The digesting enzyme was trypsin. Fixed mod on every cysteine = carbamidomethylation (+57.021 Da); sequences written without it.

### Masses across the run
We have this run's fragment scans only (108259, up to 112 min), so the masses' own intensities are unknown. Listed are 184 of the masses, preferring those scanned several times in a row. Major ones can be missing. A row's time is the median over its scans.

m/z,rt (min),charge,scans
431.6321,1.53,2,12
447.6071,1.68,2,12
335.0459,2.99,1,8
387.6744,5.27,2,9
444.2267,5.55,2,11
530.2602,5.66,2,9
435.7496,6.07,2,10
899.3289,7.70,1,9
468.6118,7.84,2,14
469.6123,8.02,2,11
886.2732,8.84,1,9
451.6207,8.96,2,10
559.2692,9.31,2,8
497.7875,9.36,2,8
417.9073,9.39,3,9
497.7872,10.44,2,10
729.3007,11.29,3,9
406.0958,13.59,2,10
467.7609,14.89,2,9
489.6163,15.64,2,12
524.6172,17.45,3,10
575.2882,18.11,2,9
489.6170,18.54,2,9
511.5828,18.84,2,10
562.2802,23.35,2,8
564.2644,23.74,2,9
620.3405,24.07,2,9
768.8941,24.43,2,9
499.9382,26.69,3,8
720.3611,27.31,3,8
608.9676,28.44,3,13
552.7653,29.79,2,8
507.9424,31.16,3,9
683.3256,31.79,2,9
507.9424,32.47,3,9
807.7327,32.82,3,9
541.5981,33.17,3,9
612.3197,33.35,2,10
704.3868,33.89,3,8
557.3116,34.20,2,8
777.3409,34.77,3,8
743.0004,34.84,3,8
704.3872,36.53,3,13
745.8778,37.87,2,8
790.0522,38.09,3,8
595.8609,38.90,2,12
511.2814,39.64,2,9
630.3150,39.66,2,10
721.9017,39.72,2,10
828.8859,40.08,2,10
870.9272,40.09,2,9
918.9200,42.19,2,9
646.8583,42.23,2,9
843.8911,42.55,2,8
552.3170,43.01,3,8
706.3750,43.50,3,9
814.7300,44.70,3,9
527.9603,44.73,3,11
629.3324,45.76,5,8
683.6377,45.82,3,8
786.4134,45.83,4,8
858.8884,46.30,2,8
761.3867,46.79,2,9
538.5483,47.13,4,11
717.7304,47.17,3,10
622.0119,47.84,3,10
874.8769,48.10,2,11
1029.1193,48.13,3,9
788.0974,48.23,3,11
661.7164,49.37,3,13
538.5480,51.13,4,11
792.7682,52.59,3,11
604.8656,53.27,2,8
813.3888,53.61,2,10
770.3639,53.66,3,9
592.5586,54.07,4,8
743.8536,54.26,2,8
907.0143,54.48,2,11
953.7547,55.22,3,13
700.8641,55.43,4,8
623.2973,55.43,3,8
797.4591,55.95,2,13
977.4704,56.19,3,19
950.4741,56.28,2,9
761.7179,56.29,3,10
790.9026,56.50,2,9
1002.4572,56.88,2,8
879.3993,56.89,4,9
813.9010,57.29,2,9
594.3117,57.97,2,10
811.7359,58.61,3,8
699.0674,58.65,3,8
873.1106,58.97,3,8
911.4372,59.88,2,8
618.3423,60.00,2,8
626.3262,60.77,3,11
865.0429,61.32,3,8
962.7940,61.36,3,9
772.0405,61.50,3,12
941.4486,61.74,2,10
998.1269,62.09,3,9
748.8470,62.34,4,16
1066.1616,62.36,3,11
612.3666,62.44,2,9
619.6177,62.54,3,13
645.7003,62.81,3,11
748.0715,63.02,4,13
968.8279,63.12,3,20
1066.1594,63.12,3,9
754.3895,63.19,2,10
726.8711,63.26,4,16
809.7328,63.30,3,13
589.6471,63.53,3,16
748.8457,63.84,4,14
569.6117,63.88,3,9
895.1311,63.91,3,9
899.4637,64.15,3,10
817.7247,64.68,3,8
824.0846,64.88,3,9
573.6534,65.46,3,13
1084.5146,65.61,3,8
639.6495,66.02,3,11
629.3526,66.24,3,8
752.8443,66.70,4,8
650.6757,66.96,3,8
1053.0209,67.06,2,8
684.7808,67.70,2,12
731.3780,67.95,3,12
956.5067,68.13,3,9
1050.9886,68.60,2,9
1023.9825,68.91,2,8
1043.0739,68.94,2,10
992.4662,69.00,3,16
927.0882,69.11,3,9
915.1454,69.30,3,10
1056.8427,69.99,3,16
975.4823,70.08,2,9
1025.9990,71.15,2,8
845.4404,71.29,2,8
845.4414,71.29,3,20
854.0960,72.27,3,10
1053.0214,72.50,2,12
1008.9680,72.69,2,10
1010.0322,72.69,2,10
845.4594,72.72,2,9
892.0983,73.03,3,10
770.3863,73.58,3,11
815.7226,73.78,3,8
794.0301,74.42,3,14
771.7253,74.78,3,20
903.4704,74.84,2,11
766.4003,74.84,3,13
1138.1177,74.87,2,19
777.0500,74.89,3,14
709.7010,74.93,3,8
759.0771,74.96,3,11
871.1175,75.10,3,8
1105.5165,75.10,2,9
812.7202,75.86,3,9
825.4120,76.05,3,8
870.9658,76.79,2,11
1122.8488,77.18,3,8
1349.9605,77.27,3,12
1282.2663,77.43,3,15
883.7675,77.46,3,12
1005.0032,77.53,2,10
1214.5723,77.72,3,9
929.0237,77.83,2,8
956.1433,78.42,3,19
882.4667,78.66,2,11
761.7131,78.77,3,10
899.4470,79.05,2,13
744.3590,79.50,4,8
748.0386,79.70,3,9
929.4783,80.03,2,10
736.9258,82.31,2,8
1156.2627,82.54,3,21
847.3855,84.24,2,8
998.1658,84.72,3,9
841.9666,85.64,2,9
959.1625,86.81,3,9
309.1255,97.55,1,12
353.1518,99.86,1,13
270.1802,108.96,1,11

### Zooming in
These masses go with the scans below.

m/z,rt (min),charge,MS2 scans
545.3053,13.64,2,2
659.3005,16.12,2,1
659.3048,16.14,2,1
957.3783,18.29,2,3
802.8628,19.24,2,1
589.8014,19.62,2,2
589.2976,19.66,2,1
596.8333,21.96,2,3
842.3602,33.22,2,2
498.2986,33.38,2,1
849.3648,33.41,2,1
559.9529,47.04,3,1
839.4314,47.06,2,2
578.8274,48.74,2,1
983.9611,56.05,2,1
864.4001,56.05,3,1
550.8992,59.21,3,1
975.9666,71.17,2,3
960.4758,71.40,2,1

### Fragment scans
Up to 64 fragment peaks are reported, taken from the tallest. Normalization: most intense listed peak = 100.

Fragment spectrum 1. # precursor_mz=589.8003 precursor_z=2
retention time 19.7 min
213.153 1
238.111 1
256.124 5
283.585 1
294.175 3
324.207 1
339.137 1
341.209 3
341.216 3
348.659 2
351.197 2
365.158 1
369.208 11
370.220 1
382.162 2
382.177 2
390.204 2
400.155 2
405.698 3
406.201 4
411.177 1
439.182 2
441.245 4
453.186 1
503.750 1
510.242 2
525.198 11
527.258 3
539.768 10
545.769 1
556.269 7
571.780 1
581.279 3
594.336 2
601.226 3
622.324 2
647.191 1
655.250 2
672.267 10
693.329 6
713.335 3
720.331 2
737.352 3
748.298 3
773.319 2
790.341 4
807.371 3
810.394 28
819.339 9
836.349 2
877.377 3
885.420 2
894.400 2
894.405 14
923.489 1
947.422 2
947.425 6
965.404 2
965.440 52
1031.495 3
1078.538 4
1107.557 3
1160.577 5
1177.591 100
Proposed sequence: VIASNHDFFK picked at isotope +1 (0.99)
Matched peaks:
213.153 1 (?)
238.111 1 (?)
256.124 5 (?)
283.585 1 (?)
294.175 3 (y2)
324.207 1 (?)
339.137 1 (internal SNH)
341.209 3 (?)
341.216 3 (?)
348.659 2 (?)
351.197 2 (?)
365.158 1 (?)
369.208 11 (?)
370.220 1 (?)
382.162 2 (?)
382.177 2 (?)
390.204 2 (?)
400.155 2 (?)
405.698 3 (?)
406.201 4 (?)
411.177 1 (?)
439.182 2 (?)
441.245 4 (y3)
453.186 1 (?)
503.750 1 (?)
510.242 2 (?)
525.198 11 (?)
527.258 3 (?)
539.768 10 (y9++)
545.769 1 (?)
556.269 7 (y4)
571.780 1 (?)
581.279 3 (?)
594.336 2 (a6)
601.226 3 (?)
622.324 2 (b6)
647.191 1 (?)
655.250 2 (?)
672.267 10 (?)
693.329 6 (y5)
713.335 3 (?)
720.331 2 (b7-NH3)
737.352 3 (b7)
748.298 3 (?)
773.319 2 (?)
790.341 4 (y6-NH3)
807.371 3 (y6)
810.394 28 (?)
819.339 9 (?)
836.349 2 (?)
877.377 3 (y7-NH3)
885.420 2 (?)
894.400 2 (?)
894.405 14 (y7)
923.489 1 (?)
947.422 2 (?)
947.425 6 (y8-H2O)
965.404 2 (?)
965.440 52 (y8)
1031.495 3 (b9)
1078.538 4 (y9)
1107.557 3 (?)
1160.577 5 (?)
1177.591 100 (prec)

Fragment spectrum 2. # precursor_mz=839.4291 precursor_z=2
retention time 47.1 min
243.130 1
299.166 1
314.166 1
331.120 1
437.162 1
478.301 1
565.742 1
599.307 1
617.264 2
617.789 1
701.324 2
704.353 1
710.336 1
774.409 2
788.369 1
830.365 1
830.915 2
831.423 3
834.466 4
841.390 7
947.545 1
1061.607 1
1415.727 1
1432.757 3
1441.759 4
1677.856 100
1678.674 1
Proposed sequence: MNKDQNLINEFAIK (0.90)
Matched peaks:
243.130 1 (?)
299.166 1 (?)
314.166 1 (?)
331.120 1 (?)
437.162 1 (?)
478.301 1 (y4)
565.742 1 (?)
599.307 1 (?)
617.264 2 (b5)
617.789 1 (?)
701.324 2 (b12-NH3++)
704.353 1 (y6-NH3)
710.336 1 (?)
774.409 2 (?)
788.369 1 (?)
830.365 1 (?)
830.915 2 (prec-NH3++)
831.423 3 (prec-NH3++ isotope)
834.466 4 (y7)
841.390 7 (?)
947.545 1 (y8)
1061.607 1 (y9)
1415.727 1 (y12-NH3)
1432.757 3 (y12)
1441.759 4 (?)
1677.856 100 (prec)
1678.674 1 (?)

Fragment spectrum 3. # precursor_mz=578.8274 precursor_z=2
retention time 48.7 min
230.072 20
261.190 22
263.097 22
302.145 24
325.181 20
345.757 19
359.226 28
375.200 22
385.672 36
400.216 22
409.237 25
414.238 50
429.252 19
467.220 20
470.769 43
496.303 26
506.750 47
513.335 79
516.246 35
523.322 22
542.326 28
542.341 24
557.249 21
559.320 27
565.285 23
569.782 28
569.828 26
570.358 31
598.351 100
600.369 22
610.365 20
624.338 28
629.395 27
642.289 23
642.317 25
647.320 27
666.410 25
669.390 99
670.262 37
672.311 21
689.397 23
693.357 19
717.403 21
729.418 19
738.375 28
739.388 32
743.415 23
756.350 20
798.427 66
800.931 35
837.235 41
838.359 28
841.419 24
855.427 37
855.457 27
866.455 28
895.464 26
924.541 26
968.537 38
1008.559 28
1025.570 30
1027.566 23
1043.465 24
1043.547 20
Proposed sequence: KAVELGAEGIGL (0.99)
Matched peaks:
230.072 20 (?)
261.190 22 (?)
263.097 22 (?)
302.145 24 (?)
325.181 20 (?)
345.757 19 (?)
359.226 28 (y4)
375.200 22 (?)
385.672 36 (?)
400.216 22 (?)
409.237 25 (?)
414.238 50 (?)
429.252 19 (?)
467.220 20 (?)
470.769 43 (?)
496.303 26 (?)
506.750 47 (?)
513.335 79 (?)
516.246 35 (?)
523.322 22 (b5-H2O)
542.326 28 (?)
542.341 24 (?)
557.249 21 (?)
559.320 27 (y6)
565.285 23 (?)
569.782 28 (?)
569.828 26 (prec-H2O++)
570.358 31 (a6)
598.351 100 (b6)
600.369 22 (?)
610.365 20 (?)
624.338 28 (?)
629.395 27 (?)
642.289 23 (?)
642.317 25 (?)
647.320 27 (?)
666.410 25 (?)
669.390 99 (b7)
670.262 37 (?)
672.311 21 (?)
689.397 23 (?)
693.357 19 (?)
717.403 21 (?)
729.418 19 (y8)
738.375 28 (?)
739.388 32 (?)
743.415 23 (?)
756.350 20 (?)
798.427 66 (b8)
800.931 35 (?)
837.235 41 (?)
838.359 28 (?)
841.419 24 (?)
855.427 37 (?)
855.457 27 (b9)
866.455 28 (?)
895.464 26 (?)
924.541 26 (?)
968.537 38 (b10)
1008.559 28 (?)
1025.570 30 (b11)
1027.566 23 (?)
1043.465 24 (?)
1043.547 20 (?)

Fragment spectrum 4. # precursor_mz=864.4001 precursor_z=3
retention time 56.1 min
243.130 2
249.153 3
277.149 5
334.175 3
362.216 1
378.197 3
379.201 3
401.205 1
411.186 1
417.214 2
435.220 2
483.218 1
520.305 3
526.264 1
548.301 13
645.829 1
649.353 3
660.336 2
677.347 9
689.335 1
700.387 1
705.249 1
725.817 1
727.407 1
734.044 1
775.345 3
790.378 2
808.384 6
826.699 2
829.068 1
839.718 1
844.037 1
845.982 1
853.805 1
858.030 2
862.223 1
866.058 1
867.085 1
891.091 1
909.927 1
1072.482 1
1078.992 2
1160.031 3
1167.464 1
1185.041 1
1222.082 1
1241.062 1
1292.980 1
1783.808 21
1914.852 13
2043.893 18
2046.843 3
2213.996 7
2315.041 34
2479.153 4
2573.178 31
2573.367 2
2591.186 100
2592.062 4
Proposed sequence: LYTGLEMPTDEYQKFQAENEGK (0.90)
Matched peaks:
243.130 2 (?)
249.153 3 (?)
277.149 5 (b2)
334.175 3 (?)
362.216 1 (?)
378.197 3 (b3)
379.201 3 (?)
401.205 1 (?)
411.186 1 (?)
417.214 2 (b4-H2O)
435.220 2 (b4)
483.218 1 (?)
520.305 3 (?)
526.264 1 (?)
548.301 13 (b5)
645.829 1 (?)
649.353 3 (a6)
660.336 2 (?)
677.347 9 (b6)
689.335 1 (?)
700.387 1 (?)
705.249 1 (?)
725.817 1 (?)
727.407 1 (?)
734.044 1 (?)
775.345 3 (y7)
790.378 2 (b7-H2O)
808.384 6 (b7)
826.699 2 (?)
829.068 1 (?)
839.718 1 (?)
844.037 1 (?)
845.982 1 (?)
853.805 1 (?)
858.030 2 (?)
862.223 1 (?)
866.058 1 (?)
867.085 1 (?)
891.091 1 (?)
909.927 1 (?)
1072.482 1 (?)
1078.992 2 (y18++)
1160.031 3 (?)
1167.464 1 (?)
1185.041 1 (?)
1222.082 1 (?)
1241.062 1 (?)
1292.980 1 (?)
1783.808 21 (y15)
1914.852 13 (y16)
2043.893 18 (y17)
2046.843 3 (?)
2213.996 7 (y19)
2315.041 34 (y20)
2479.153 4 (?)
2573.178 31 (?)
2573.367 2 (?)
2591.186 100 (prec)
2592.062 4 (?)

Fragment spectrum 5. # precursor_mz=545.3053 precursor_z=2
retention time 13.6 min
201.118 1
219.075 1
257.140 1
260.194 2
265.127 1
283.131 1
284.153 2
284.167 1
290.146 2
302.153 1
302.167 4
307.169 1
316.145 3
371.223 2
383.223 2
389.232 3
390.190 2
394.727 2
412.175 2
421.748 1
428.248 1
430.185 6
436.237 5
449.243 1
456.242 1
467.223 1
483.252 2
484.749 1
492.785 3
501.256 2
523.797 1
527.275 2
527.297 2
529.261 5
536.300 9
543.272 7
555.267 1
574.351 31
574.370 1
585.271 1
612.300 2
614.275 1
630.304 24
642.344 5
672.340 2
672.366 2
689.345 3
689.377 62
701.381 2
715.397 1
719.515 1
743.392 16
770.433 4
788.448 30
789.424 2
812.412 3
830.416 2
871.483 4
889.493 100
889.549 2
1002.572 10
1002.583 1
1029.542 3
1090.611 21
Proposed sequence: SITVDGKEIK (0.99)
Matched peaks:
201.118 1 (b2)
219.075 1 (?)
257.140 1 (?)
260.194 2 (y2)
265.127 1 (?)
283.131 1 (?)
284.153 2 (b3-H2O)
284.167 1 (?)
290.146 2 (?)
302.153 1 (?)
302.167 4 (b3)
307.169 1 (?)
316.145 3 (?)
371.223 2 (y3-H2O)
383.223 2 (b4-H2O)
389.232 3 (y3)
390.190 2 (?)
394.727 2 (y7++)
412.175 2 (?)
421.748 1 (?)
428.248 1 (internal GKEI)
430.185 6 (?)
436.237 5 (y8-H2O++)
449.243 1 (?)
456.242 1 (?)
467.223 1 (?)
483.252 2 (?)
484.749 1 (?)
492.785 3 (y9-H2O++)
501.256 2 (?)
523.797 1 (?)
527.275 2 (?)
527.297 2 (?)
529.261 5 (?)
536.300 9 (prec-H2O++)
543.272 7 (?)
555.267 1 (b6-H2O)
574.351 31 (y5)
574.370 1 (?)
585.271 1 (?)
612.300 2 (?)
614.275 1 (?)
630.304 24 (?)
642.344 5 (?)
672.340 2 (y6-NH3)
672.366 2 (?)
689.345 3 (?)
689.377 62 (y6)
701.381 2 (b7)
715.397 1 (?)
719.515 1 (?)
743.392 16 (?)
770.433 4 (y7-H2O)
788.448 30 (y7)
789.424 2 (?)
812.412 3 (b8-H2O)
830.416 2 (b8)
871.483 4 (y8-H2O)
889.493 100 (y8)
889.549 2 (?)
1002.572 10 (?)
1002.583 1 (y9)
1029.542 3 (?)
1090.611 21 (?)

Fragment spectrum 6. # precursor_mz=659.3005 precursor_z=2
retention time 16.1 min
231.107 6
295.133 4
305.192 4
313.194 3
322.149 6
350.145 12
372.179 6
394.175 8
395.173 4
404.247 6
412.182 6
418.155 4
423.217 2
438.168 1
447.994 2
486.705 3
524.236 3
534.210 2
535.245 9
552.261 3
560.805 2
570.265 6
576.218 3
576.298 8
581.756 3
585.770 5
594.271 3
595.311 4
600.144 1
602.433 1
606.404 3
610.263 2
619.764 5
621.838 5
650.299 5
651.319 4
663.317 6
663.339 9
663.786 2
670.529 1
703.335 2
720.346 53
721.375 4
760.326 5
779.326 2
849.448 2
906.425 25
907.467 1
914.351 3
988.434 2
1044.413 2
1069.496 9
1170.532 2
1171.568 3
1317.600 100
Proposed sequence: FTYWGSGDEKK (0.99)
Matched peaks:
231.107 6 (b2-H2O)
295.133 4 (?)
305.192 4 (?)
313.194 3 (?)
322.149 6 (?)
350.145 12 (?)
372.179 6 (?)
394.175 8 (b3-H2O)
395.173 4 (?)
404.247 6 (y3)
412.182 6 (b3)
418.155 4 (?)
423.217 2 (?)
438.168 1 (?)
447.994 2 (?)
486.705 3 (?)
524.236 3 (?)
534.210 2 (?)
535.245 9 (y9++)
552.261 3 (?)
560.805 2 (?)
570.265 6 (?)
576.218 3 (?)
576.298 8 (y5)
581.756 3 (?)
585.770 5 (y10++)
594.271 3 (?)
595.311 4 (?)
600.144 1 (?)
602.433 1 (?)
606.404 3 (?)
610.263 2 (?)
619.764 5 (?)
621.838 5 (?)
650.299 5 (prec-H2O++)
651.319 4 (?)
663.317 6 (y6)
663.339 9 (?)
663.786 2 (?)
670.529 1 (?)
703.335 2 (?)
720.346 53 (y7)
721.375 4 (?)
760.326 5 (?)
779.326 2 (?)
849.448 2 (?)
906.425 25 (y8)
907.467 1 (?)
914.351 3 (b8)
988.434 2 (?)
1044.413 2 (?)
1069.496 9 (y9)
1170.532 2 (y10)
1171.568 3 (?)
1317.600 100 (prec)

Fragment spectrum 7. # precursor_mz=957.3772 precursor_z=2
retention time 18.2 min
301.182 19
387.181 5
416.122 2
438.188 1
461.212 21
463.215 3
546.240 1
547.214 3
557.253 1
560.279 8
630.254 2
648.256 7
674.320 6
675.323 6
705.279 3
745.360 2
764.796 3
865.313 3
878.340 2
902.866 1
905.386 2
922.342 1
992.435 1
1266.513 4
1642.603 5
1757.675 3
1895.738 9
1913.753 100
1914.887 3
Proposed sequence: SALDCTGCGSCANVCPGK (0.99)
Matched peaks:
301.182 19 (y3)
387.181 5 (b4)
416.122 2 (?)
438.188 1 (?)
461.212 21 (y4)
463.215 3 (?)
546.240 1 (?)
547.214 3 (b5)
557.253 1 (?)
560.279 8 (y5)
630.254 2 (b6-H2O)
648.256 7 (b6)
674.320 6 (y6)
675.323 6 (?)
705.279 3 (b7)
745.360 2 (y7)
764.796 3 (?)
865.313 3 (b8)
878.340 2 (y16++)
902.866 1 (?)
905.386 2 (y8)
922.342 1 (b9)
992.435 1 (y9)
1266.513 4 (y12)
1642.603 5 (y15)
1757.675 3 (?)
1895.738 9 (?)
1913.753 100 (?)
1914.887 3 (?)

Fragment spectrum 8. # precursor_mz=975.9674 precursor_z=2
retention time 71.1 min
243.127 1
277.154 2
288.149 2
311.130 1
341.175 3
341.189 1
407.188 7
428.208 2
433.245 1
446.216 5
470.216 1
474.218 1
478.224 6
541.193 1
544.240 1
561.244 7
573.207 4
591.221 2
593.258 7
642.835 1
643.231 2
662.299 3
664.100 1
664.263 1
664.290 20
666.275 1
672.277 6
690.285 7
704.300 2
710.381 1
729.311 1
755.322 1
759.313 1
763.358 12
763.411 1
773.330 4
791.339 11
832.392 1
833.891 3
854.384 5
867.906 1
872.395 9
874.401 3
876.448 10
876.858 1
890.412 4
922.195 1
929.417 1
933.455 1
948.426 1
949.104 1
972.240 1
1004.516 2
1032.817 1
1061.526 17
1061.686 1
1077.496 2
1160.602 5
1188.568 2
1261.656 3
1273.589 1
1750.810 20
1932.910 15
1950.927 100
Proposed sequence: SISASDETVGQLVADAMEK (0.99)
Matched peaks:
243.127 1 (?)
277.154 2 (?)
288.149 2 (?)
311.130 1 (?)
341.175 3 (b4-H2O)
341.189 1 (?)
407.188 7 (y3)
428.208 2 (b5-H2O)
433.245 1 (?)
446.216 5 (b5)
470.216 1 (?)
474.218 1 (?)
478.224 6 (y4)
541.193 1 (?)
544.240 1 (?)
561.244 7 (b6)
573.207 4 (?)
591.221 2 (?)
593.258 7 (y5)
642.835 1 (?)
643.231 2 (?)
662.299 3 (a7)
664.100 1 (?)
664.263 1 (?)
664.290 20 (y6)
666.275 1 (?)
672.277 6 (b7-H2O)
690.285 7 (b7)
704.300 2 (?)
710.381 1 (?)
729.311 1 (?)
755.322 1 (?)
759.313 1 (?)
763.358 12 (y7)
763.411 1 (?)
773.330 4 (b8-H2O)
791.339 11 (b8)
832.392 1 (y16++)
833.891 3 (?)
854.384 5 (?)
867.906 1 (?)
872.395 9 (b9-H2O)
874.401 3 (?)
876.448 10 (y8)
876.858 1 (?)
890.412 4 (b9)
922.195 1 (?)
929.417 1 (b10-H2O)
933.455 1 (?)
948.426 1 (?)
949.104 1 (?)
972.240 1 (?)
1004.516 2 (y9)
1032.817 1 (?)
1061.526 17 (y10)
1061.686 1 (?)
1077.496 2 (?)
1160.602 5 (y11)
1188.568 2 (b12)
1261.656 3 (y12)
1273.589 1 (?)
1750.810 20 (y17)
1932.910 15 (?)
1950.927 100 (prec)

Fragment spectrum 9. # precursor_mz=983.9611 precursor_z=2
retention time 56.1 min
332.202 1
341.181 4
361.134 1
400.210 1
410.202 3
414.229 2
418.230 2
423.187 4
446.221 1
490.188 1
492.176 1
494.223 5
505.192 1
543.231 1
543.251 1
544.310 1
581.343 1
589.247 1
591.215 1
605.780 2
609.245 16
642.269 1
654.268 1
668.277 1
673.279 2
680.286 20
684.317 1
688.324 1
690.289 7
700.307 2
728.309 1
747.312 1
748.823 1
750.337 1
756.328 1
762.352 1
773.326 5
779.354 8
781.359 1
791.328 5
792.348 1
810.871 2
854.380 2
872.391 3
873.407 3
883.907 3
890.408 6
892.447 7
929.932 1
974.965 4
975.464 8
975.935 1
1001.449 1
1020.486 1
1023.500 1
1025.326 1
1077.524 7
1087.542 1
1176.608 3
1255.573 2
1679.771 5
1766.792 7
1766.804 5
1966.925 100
Against scan 8, the neutral mass is about 15.99 Da heavier. The peaks in common include scan 8's b5, b7, b8 and b9. Shifted by that mass: that scan's y3 to 423.187, y4 to 494.223, y5 to 609.245, y6 to 680.286, y7 to 779.354.
Proposed sequence: SISASDETVGQLVADAM[Oxidation]EK (0.99)
Matched peaks:
332.202 1 (?)
341.181 4 (b4-H2O)
361.134 1 (internal SASD)
400.210 1 (?)
410.202 3 (?)
414.229 2 (?)
418.230 2 (a5)
423.187 4 (y3)
446.221 1 (b5)
490.188 1 (?)
492.176 1 (?)
494.223 5 (y4)
505.192 1 (?)
543.231 1 (b6-H2O)
543.251 1 (?)
544.310 1 (?)
581.343 1 (?)
589.247 1 (?)
591.215 1 (?)
605.780 2 (?)
609.245 16 (y5)
642.269 1 (?)
654.268 1 (?)
668.277 1 (?)
673.279 2 (?)
680.286 20 (y6)
684.317 1 (?)
688.324 1 (?)
690.289 7 (b7)
700.307 2 (?)
728.309 1 (?)
747.312 1 (?)
748.823 1 (?)
750.337 1 (?)
756.328 1 (?)
762.352 1 (?)
773.326 5 (b8-H2O)
779.354 8 (y7)
781.359 1 (?)
791.328 5 (b8)
792.348 1 (?)
810.871 2 (?)
854.380 2 (?)
872.391 3 (b9-H2O)
873.407 3 (?)
883.907 3 (y17++)
890.408 6 (b9)
892.447 7 (y8)
929.932 1 (?)
974.965 4 (prec-H2O++)
975.464 8 (prec-NH3++)
975.935 1 (?)
1001.449 1 (?)
1020.486 1 (y9)
1023.500 1 (?)
1025.326 1 (?)
1077.524 7 (y10)
1087.542 1 (?)
1176.608 3 (y11)
1255.573 2 (?)
1679.771 5 (y16)
1766.792 7 (?)
1766.804 5 (y17)
1966.925 100 (prec)

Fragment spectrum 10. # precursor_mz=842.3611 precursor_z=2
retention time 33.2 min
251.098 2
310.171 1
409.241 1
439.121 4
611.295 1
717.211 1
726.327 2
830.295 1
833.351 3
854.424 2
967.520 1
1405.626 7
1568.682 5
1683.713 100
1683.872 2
Proposed sequence: DYCYDLKDSDVYK (0.99)
Matched peaks:
251.098 2 (a2)
310.171 1 (y2)
409.241 1 (y3)
439.121 4 (b3)
611.295 1 (y5)
717.211 1 (b5)
726.327 2 (y6)
830.295 1 (b6)
833.351 3 (prec-H2O++)
854.424 2 (y7)
967.520 1 (y8)
1405.626 7 (y11)
1568.682 5 (y12)
1683.713 100 (prec)
1683.872 2 (?)

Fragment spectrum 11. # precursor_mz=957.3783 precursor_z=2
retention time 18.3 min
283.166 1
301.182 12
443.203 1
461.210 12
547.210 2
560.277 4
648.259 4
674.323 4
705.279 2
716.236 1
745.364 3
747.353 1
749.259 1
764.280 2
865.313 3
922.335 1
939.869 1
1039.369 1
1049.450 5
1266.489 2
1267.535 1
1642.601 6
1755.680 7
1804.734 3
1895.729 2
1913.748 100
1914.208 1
The same precursor as scan 7 and at about the same time. Recurring here: scan 7's b9, y3, y4, y5, y6, y7, y12 and y15.
Proposed sequence: SALDCTGCGSCANVCPGK (0.99)
Matched peaks:
283.166 1 (?)
301.182 12 (y3)
443.203 1 (y4-H2O)
461.210 12 (y4)
547.210 2 (b5)
560.277 4 (y5)
648.259 4 (b6)
674.323 4 (y6)
705.279 2 (b7)
716.236 1 (?)
745.364 3 (y7)
747.353 1 (?)
749.259 1 (?)
764.280 2 (y14++)
865.313 3 (b8)
922.335 1 (b9)
939.869 1 (?)
1039.369 1 (?)
1049.450 5 (y10)
1266.489 2 (y12)
1267.535 1 (?)
1642.601 6 (y15)
1755.680 7 (y16)
1804.734 3 (?)
1895.729 2 (?)
1913.748 100 (prec)
1914.208 1 (?)

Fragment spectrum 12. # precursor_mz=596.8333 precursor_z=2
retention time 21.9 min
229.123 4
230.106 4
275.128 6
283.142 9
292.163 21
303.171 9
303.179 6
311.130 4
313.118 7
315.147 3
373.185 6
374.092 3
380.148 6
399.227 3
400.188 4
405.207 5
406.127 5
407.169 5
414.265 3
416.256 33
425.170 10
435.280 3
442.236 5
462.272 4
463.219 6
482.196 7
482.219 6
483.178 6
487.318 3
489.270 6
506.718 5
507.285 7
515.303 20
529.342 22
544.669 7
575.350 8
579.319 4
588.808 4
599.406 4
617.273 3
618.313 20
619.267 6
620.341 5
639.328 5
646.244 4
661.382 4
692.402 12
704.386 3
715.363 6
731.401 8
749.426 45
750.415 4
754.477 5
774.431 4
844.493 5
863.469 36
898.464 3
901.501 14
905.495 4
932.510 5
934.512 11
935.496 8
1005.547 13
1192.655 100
Proposed sequence: YKGILEVTGGR (0.99)
Matched peaks:
229.123 4 (?)
230.106 4 (?)
275.128 6 (?)
283.142 9 (?)
292.163 21 (b2)
303.171 9 (?)
303.179 6 (?)
311.130 4 (?)
313.118 7 (?)
315.147 3 (?)
373.185 6 (y4-NH3)
374.092 3 (?)
380.148 6 (?)
399.227 3 (?)
400.188 4 (?)
405.207 5 (?)
406.127 5 (?)
407.169 5 (?)
414.265 3 (?)
416.256 33 (?)
425.170 10 (?)
435.280 3 (?)
442.236 5 (?)
462.272 4 (b4)
463.219 6 (?)
482.196 7 (?)
482.219 6 (?)
483.178 6 (?)
487.318 3 (?)
489.270 6 (y5)
506.718 5 (?)
507.285 7 (?)
515.303 20 (y10++)
529.342 22 (?)
544.669 7 (?)
575.350 8 (b5)
579.319 4 (?)
588.808 4 (?)
599.406 4 (?)
617.273 3 (?)
618.313 20 (y6)
619.267 6 (?)
620.341 5 (?)
639.328 5 (?)
646.244 4 (?)
661.382 4 (?)
692.402 12 (?)
704.386 3 (b6)
715.363 6 (?)
731.401 8 (y7)
749.426 45 (?)
750.415 4 (?)
754.477 5 (?)
774.431 4 (?)
844.493 5 (y8)
863.469 36 (?)
898.464 3 (?)
901.501 14 (y9)
905.495 4 (?)
932.510 5 (?)
934.512 11 (?)
935.496 8 (?)
1005.547 13 (?)
1192.655 100 (prec)

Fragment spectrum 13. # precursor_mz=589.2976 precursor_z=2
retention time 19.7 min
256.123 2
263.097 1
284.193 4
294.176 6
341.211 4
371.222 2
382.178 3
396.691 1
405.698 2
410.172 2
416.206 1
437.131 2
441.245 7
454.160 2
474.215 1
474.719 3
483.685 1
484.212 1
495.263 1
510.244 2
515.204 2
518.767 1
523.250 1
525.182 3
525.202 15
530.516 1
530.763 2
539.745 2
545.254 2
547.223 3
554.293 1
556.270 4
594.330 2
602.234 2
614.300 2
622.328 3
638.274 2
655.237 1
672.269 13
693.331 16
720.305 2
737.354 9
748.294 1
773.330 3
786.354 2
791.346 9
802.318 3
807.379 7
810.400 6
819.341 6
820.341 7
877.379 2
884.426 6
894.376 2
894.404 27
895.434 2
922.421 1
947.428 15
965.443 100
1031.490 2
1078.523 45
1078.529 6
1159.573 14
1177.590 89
Proposed sequence: VIASNHDFFK (0.99)
Matched peaks:
256.123 2 (?)
263.097 1 (?)
284.193 4 (b3)
294.176 6 (y2)
341.211 4 (?)
371.222 2 (b4)
382.178 3 (?)
396.691 1 (?)
405.698 2 (?)
410.172 2 (internal ASNH)
416.206 1 (?)
437.131 2 (?)
441.245 7 (y3)
454.160 2 (?)
474.215 1 (y8-H2O++)
474.719 3 (y8-NH3++)
483.685 1 (?)
484.212 1 (?)
495.263 1 (?)
510.244 2 (?)
515.204 2 (?)
518.767 1 (?)
523.250 1 (?)
525.182 3 (?)
525.202 15 (?)
530.516 1 (?)
530.763 2 (y9-H2O++)
539.745 2 (?)
545.254 2 (?)
547.223 3 (internal HDFF)
554.293 1 (?)
556.270 4 (y4)
594.330 2 (a6)
602.234 2 (?)
614.300 2 (?)
622.328 3 (b6)
638.274 2 (?)
655.237 1 (?)
672.269 13 (?)
693.331 16 (y5)
720.305 2 (?)
737.354 9 (b7)
748.294 1 (?)
773.330 3 (?)
786.354 2 (?)
791.346 9 (?)
802.318 3 (?)
807.379 7 (y6)
810.400 6 (?)
819.341 6 (?)
820.341 7 (?)
877.379 2 (y7-NH3)
884.426 6 (b8)
894.376 2 (?)
894.404 27 (y7)
895.434 2 (?)
922.421 1 (?)
947.428 15 (y8-H2O)
965.443 100 (y8)
1031.490 2 (b9)
1078.523 45 (?)
1078.529 6 (y9)
1159.573 14 (?)
1177.590 89 (prec)

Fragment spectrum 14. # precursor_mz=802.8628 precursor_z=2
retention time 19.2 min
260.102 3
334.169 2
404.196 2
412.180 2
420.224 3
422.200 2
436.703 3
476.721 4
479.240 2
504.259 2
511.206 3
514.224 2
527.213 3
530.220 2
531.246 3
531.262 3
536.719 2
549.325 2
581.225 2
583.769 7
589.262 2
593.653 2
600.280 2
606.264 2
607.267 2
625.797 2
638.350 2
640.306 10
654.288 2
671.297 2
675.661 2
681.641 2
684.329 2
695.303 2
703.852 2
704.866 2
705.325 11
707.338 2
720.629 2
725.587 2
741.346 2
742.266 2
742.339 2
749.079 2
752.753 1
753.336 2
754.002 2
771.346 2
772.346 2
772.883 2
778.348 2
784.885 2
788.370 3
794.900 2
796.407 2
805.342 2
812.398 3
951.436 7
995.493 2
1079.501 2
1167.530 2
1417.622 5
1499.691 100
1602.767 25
Proposed sequence: no peptide assigned

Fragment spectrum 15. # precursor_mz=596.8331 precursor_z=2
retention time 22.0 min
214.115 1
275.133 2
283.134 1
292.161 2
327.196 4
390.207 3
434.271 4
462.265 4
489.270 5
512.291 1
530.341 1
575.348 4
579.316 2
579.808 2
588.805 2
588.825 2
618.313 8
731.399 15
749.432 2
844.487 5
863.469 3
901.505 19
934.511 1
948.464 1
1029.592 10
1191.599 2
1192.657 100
Same precursor as scan 12 and at about the same time. Shared peaks include scan 12's b2, b4, b5, y5, y6, y7, y8 and y9.
Proposed sequence: YKGILEVTGGR (0.99)
Matched peaks:
214.115 1 (?)
275.133 2 (b2-NH3)
283.134 1 (?)
292.161 2 (b2)
327.196 4 (?)
390.207 3 (y4)
434.271 4 (a4)
462.265 4 (b4)
489.270 5 (y5)
512.291 1 (?)
530.341 1 (?)
575.348 4 (b5)
579.316 2 (?)
579.808 2 (?)
588.805 2 (?)
588.825 2 (?)
618.313 8 (y6)
731.399 15 (y7)
749.432 2 (?)
844.487 5 (y8)
863.469 3 (?)
901.505 19 (y9)
934.511 1 (?)
948.464 1 (?)
1029.592 10 (y10)
1191.599 2 (?)
1192.657 100 (prec)

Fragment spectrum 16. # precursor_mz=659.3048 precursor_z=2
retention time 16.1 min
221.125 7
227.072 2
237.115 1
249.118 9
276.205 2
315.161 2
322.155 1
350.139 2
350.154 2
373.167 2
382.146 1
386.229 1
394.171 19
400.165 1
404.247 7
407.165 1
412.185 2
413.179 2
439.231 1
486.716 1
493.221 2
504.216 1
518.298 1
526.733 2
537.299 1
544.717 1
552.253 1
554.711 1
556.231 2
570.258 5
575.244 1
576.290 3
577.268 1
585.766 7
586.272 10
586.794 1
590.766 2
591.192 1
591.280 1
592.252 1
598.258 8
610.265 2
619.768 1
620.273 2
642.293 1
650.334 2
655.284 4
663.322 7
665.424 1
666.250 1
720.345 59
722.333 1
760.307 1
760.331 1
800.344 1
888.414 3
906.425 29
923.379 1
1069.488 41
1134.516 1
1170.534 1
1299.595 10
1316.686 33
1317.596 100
The same precursor as scan 6 and at about the same time. Recurring here: that scan's y3, y5, y6, y7, y8, y9, y10 and y10++.
Proposed sequence: FTYWGSGDEKK (0.99)
Matched peaks:
221.125 7 (a2)
227.072 2 (?)
237.115 1 (?)
249.118 9 (b2)
276.205 2 (?)
315.161 2 (?)
322.155 1 (?)
350.139 2 (?)
350.154 2 (?)
373.167 2 (internal DEK)
382.146 1 (?)
386.229 1 (?)
394.171 19 (b3-H2O)
400.165 1 (?)
404.247 7 (y3)
407.165 1 (internal YWG)
412.185 2 (b3)
413.179 2 (?)
439.231 1 (?)
486.716 1 (?)
493.221 2 (?)
504.216 1 (?)
518.298 1 (?)
526.733 2 (y9-NH3++)
537.299 1 (?)
544.717 1 (?)
552.253 1 (?)
554.711 1 (?)
556.231 2 (?)
570.258 5 (?)
575.244 1 (?)
576.290 3 (y5)
577.268 1 (?)
585.766 7 (y10++)
586.272 10 (?)
586.794 1 (?)
590.766 2 (?)
591.192 1 (?)
591.280 1 (?)
592.252 1 (?)
598.258 8 (b4)
610.265 2 (?)
619.768 1 (?)
620.273 2 (?)
642.293 1 (?)
650.334 2 (?)
655.284 4 (b5)
663.322 7 (y6)
665.424 1 (?)
666.250 1 (?)
720.345 59 (y7)
722.333 1 (?)
760.307 1 (?)
760.331 1 (?)
800.344 1 (?)
888.414 3 (y8-H2O)
906.425 29 (y8)
923.379 1 (?)
1069.488 41 (y9)
1134.516 1 (?)
1170.534 1 (y10)
1299.595 10 (?)
1316.686 33 (?)
1317.596 100 (prec)

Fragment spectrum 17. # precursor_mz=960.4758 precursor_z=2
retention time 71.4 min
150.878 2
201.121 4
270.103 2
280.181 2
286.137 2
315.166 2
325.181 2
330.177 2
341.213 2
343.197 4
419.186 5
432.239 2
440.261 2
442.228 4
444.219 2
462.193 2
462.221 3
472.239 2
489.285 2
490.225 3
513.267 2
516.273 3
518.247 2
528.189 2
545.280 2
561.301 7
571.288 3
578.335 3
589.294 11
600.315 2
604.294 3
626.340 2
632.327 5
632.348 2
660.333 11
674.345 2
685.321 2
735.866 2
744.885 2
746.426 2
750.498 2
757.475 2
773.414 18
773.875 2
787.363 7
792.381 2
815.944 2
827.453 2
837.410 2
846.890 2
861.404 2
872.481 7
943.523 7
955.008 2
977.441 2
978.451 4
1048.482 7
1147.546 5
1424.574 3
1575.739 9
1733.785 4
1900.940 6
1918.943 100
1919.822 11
Proposed sequence: FVGDAVAIVAGETEEAVDK (0.99)
Matched peaks:
150.878 2 (?)
201.121 4 (?)
270.103 2 (?)
280.181 2 (?)
286.137 2 (internal DAV)
315.166 2 (?)
325.181 2 (?)
330.177 2 (?)
341.213 2 (?)
343.197 4 (y3-H2O)
419.186 5 (b4)
432.239 2 (y4)
440.261 2 (?)
442.228 4 (?)
444.219 2 (?)
462.193 2 (?)
462.221 3 (?)
472.239 2 (?)
489.285 2 (?)
490.225 3 (b5)
513.267 2 (?)
516.273 3 (?)
518.247 2 (?)
528.189 2 (?)
545.280 2 (?)
561.301 7 (a6)
571.288 3 (b6-H2O)
578.335 3 (?)
589.294 11 (b6)
600.315 2 (?)
604.294 3 (?)
626.340 2 (?)
632.327 5 (?)
632.348 2 (?)
660.333 11 (b7)
674.345 2 (?)
685.321 2 (?)
735.866 2 (?)
744.885 2 (?)
746.426 2 (?)
750.498 2 (?)
757.475 2 (?)
773.414 18 (b8)
773.875 2 (?)
787.363 7 (?)
792.381 2 (?)
815.944 2 (?)
827.453 2 (?)
837.410 2 (y17++)
846.890 2 (?)
861.404 2 (?)
872.481 7 (b9)
943.523 7 (b10)
955.008 2 (?)
977.441 2 (y9)
978.451 4 (?)
1048.482 7 (y10)
1147.546 5 (y11)
1424.574 3 (?)
1575.739 9 (?)
1733.785 4 (?)
1900.940 6 (?)
1918.943 100 (?)
1919.822 11 (?)

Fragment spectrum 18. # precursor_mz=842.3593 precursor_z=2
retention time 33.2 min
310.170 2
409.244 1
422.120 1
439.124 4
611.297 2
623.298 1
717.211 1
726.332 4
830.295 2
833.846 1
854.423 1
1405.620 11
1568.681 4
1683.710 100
Same precursor as scan 10 and at about the same time. Shared peaks include that scan's b6, y2, y3, y5, y6, y7, y11 and y12.
Proposed sequence: DYCYDLKDSDVYK (0.99)
Matched peaks:
310.170 2 (y2)
409.244 1 (y3)
422.120 1 (?)
439.124 4 (b3)
611.297 2 (y5)
623.298 1 (y10++)
717.211 1 (b5)
726.332 4 (y6)
830.295 2 (b6)
833.846 1 (prec-NH3++)
854.423 1 (y7)
1405.620 11 (y11)
1568.681 4 (y12)
1683.710 100 (prec)

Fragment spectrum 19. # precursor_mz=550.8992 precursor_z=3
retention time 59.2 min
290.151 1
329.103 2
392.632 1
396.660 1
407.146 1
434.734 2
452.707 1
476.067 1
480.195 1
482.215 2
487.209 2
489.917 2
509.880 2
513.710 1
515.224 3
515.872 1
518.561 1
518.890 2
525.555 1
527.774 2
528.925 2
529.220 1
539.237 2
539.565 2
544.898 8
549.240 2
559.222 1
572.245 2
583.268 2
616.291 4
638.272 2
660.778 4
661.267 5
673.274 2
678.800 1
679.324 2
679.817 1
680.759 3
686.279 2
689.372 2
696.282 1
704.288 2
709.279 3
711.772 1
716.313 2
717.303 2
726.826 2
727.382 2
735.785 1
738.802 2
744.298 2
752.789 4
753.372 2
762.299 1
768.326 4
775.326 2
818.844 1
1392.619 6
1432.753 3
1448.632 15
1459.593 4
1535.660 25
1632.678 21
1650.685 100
Proposed sequence: none found

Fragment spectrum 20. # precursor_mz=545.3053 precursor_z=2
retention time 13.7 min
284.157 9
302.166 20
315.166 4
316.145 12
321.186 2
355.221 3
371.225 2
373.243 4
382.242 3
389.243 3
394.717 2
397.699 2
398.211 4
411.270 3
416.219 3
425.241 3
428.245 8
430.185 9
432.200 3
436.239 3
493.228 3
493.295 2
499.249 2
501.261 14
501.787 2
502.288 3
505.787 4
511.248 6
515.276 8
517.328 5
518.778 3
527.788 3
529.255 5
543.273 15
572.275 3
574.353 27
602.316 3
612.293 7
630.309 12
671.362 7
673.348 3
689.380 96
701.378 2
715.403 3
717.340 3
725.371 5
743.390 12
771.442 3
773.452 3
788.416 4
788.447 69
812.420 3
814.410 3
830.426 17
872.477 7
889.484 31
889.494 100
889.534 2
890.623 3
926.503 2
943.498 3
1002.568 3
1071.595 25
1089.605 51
Same precursor as scan 5 and at about the same time. Shared peaks include that scan's b3, b7, b8, y5, y6, y7, y8 and y9.
Proposed sequence: SITVDGKEIK (0.99)
Matched peaks:
284.157 9 (b3-H2O)
302.166 20 (b3)
315.166 4 (internal GKE)
316.145 12 (internal TVD)
321.186 2 (?)
355.221 3 (?)
371.225 2 (y3-H2O)
373.243 4 (?)
382.242 3 (?)
389.243 3 (y3)
394.717 2 (?)
397.699 2 (?)
398.211 4 (?)
411.270 3 (?)
416.219 3 (?)
425.241 3 (?)
428.245 8 (internal GKEI)
430.185 9 (?)
432.200 3 (?)
436.239 3 (y8-H2O++)
493.228 3 (?)
493.295 2 (?)
499.249 2 (?)
501.261 14 (?)
501.787 2 (y9++)
502.288 3 (?)
505.787 4 (?)
511.248 6 (?)
515.276 8 (?)
517.328 5 (y4)
518.778 3 (?)
527.788 3 (?)
529.255 5 (?)
543.273 15 (?)
572.275 3 (?)
574.353 27 (y5)
602.316 3 (?)
612.293 7 (?)
630.309 12 (?)
671.362 7 (y6-H2O)
673.348 3 (?)
689.380 96 (y6)
701.378 2 (b7)
715.403 3 (?)
717.340 3 (?)
725.371 5 (?)
743.390 12 (?)
771.442 3 (?)
773.452 3 (?)
788.416 4 (?)
788.447 69 (y7)
812.420 3 (b8-H2O)
814.410 3 (?)
830.426 17 (b8)
872.477 7 (y8-NH3)
889.484 31 (?)
889.494 100 (y8)
889.534 2 (?)
890.623 3 (?)
926.503 2 (?)
943.498 3 (b9)
1002.568 3 (y9)
1071.595 25 (?)
1089.605 51 (prec)

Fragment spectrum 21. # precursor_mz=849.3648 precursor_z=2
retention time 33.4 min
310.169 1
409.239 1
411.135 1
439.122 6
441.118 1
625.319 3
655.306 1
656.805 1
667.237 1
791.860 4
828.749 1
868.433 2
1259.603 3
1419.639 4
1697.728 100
Proposed sequence: unidentified

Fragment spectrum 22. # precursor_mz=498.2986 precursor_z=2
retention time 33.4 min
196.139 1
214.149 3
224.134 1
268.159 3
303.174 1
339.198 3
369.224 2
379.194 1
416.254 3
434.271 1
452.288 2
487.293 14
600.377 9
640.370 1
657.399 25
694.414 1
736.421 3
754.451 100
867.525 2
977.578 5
Proposed sequence: QLPGLAIQR (0.99)
Matched peaks:
196.139 1 (?)
214.149 3 (a2)
224.134 1 (b2-H2O)
268.159 3 (?)
303.174 1 (y2)
339.198 3 (b3)
369.224 2 (?)
379.194 1 (b4-NH3)
416.254 3 (y3)
434.271 1 (y8++)
452.288 2 (?)
487.293 14 (y4)
600.377 9 (y5)
640.370 1 (y6-NH3)
657.399 25 (y6)
694.414 1 (?)
736.421 3 (?)
754.451 100 (y7)
867.525 2 (y8)
977.578 5 (?)

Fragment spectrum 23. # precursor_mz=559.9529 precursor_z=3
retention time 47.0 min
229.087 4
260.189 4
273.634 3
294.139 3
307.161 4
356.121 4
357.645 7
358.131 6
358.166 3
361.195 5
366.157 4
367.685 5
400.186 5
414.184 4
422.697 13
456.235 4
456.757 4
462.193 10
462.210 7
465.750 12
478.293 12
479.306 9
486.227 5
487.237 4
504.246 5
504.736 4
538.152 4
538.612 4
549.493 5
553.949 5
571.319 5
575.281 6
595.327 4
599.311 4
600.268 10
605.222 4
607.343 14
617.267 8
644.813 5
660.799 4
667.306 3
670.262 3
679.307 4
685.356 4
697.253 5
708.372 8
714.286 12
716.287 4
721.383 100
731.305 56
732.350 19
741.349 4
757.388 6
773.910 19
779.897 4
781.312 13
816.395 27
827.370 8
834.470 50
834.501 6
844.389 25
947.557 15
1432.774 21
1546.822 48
The same neutral mass as scan 2, at another charge and at about the same time. Recurring here: scan 2's b5, y4, y7, y8 and y12.
Proposed sequence: MNKDQNLINEFAIK (0.99)
Matched peaks:
229.087 4 (?)
260.189 4 (?)
273.634 3 (?)
294.139 3 (?)
307.161 4 (?)
356.121 4 (?)
357.645 7 (b6-NH3++)
358.131 6 (internal DQN)
358.166 3 (?)
361.195 5 (y6++)
366.157 4 (b6++)
367.685 5 (?)
400.186 5 (?)
414.184 4 (b7-NH3++)
422.697 13 (b7++)
456.235 4 (?)
456.757 4 (?)
462.193 10 (internal NEFA)
462.210 7 (?)
465.750 12 (?)
478.293 12 (y4)
479.306 9 (?)
486.227 5 (internal NKDQ)
487.237 4 (?)
504.246 5 (internal INEF)
504.736 4 (?)
538.152 4 (?)
538.612 4 (?)
549.493 5 (?)
553.949 5 (prec-H2O+++)
571.319 5 (?)
575.281 6 (?)
595.327 4 (y10++)
599.311 4 (?)
600.268 10 (?)
605.222 4 (?)
607.343 14 (y5)
617.267 8 (b5)
644.813 5 (?)
660.799 4 (?)
667.306 3 (?)
670.262 3 (?)
679.307 4 (?)
685.356 4 (?)
697.253 5 (?)
708.372 8 (y12-NH3++)
714.286 12 (b6-NH3)
716.287 4 (?)
721.383 100 (y6)
731.305 56 (b6)
732.350 19 (?)
741.349 4 (?)
757.388 6 (b13-H2O++)
773.910 19 (y13++)
779.897 4 (?)
781.312 13 (?)
816.395 27 (a7)
827.370 8 (b7-NH3)
834.470 50 (y7)
834.501 6 (?)
844.389 25 (b7)
947.557 15 (y8)
1432.774 21 (y12)
1546.822 48 (y13)

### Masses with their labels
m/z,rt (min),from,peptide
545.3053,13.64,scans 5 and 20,SITVDGKEIK
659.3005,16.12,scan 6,FTYWGSGDEKK
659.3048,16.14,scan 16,FTYWGSGDEKK
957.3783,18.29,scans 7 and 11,SALDCTGCGSCANVCPGK
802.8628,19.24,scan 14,unlabelled
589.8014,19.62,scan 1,VIASNHDFFK picked at isotope +1
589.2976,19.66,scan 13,VIASNHDFFK
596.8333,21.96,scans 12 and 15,YKGILEVTGGR
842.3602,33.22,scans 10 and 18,DYCYDLKDSDVYK
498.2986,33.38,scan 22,QLPGLAIQR
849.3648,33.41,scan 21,unlabelled
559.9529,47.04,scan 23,MNKDQNLINEFAIK
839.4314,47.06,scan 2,MNKDQNLINEFAIK
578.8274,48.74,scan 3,KAVELGAEGIGL
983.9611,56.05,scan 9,SISASDETVGQLVADAM[Oxidation]EK
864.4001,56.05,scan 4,LYTGLEMPTDEYQKFQAENEGK
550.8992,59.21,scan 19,unlabelled
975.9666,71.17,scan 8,SISASDETVGQLVADAMEK
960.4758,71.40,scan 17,FVGDAVAIVAGETEEAVDK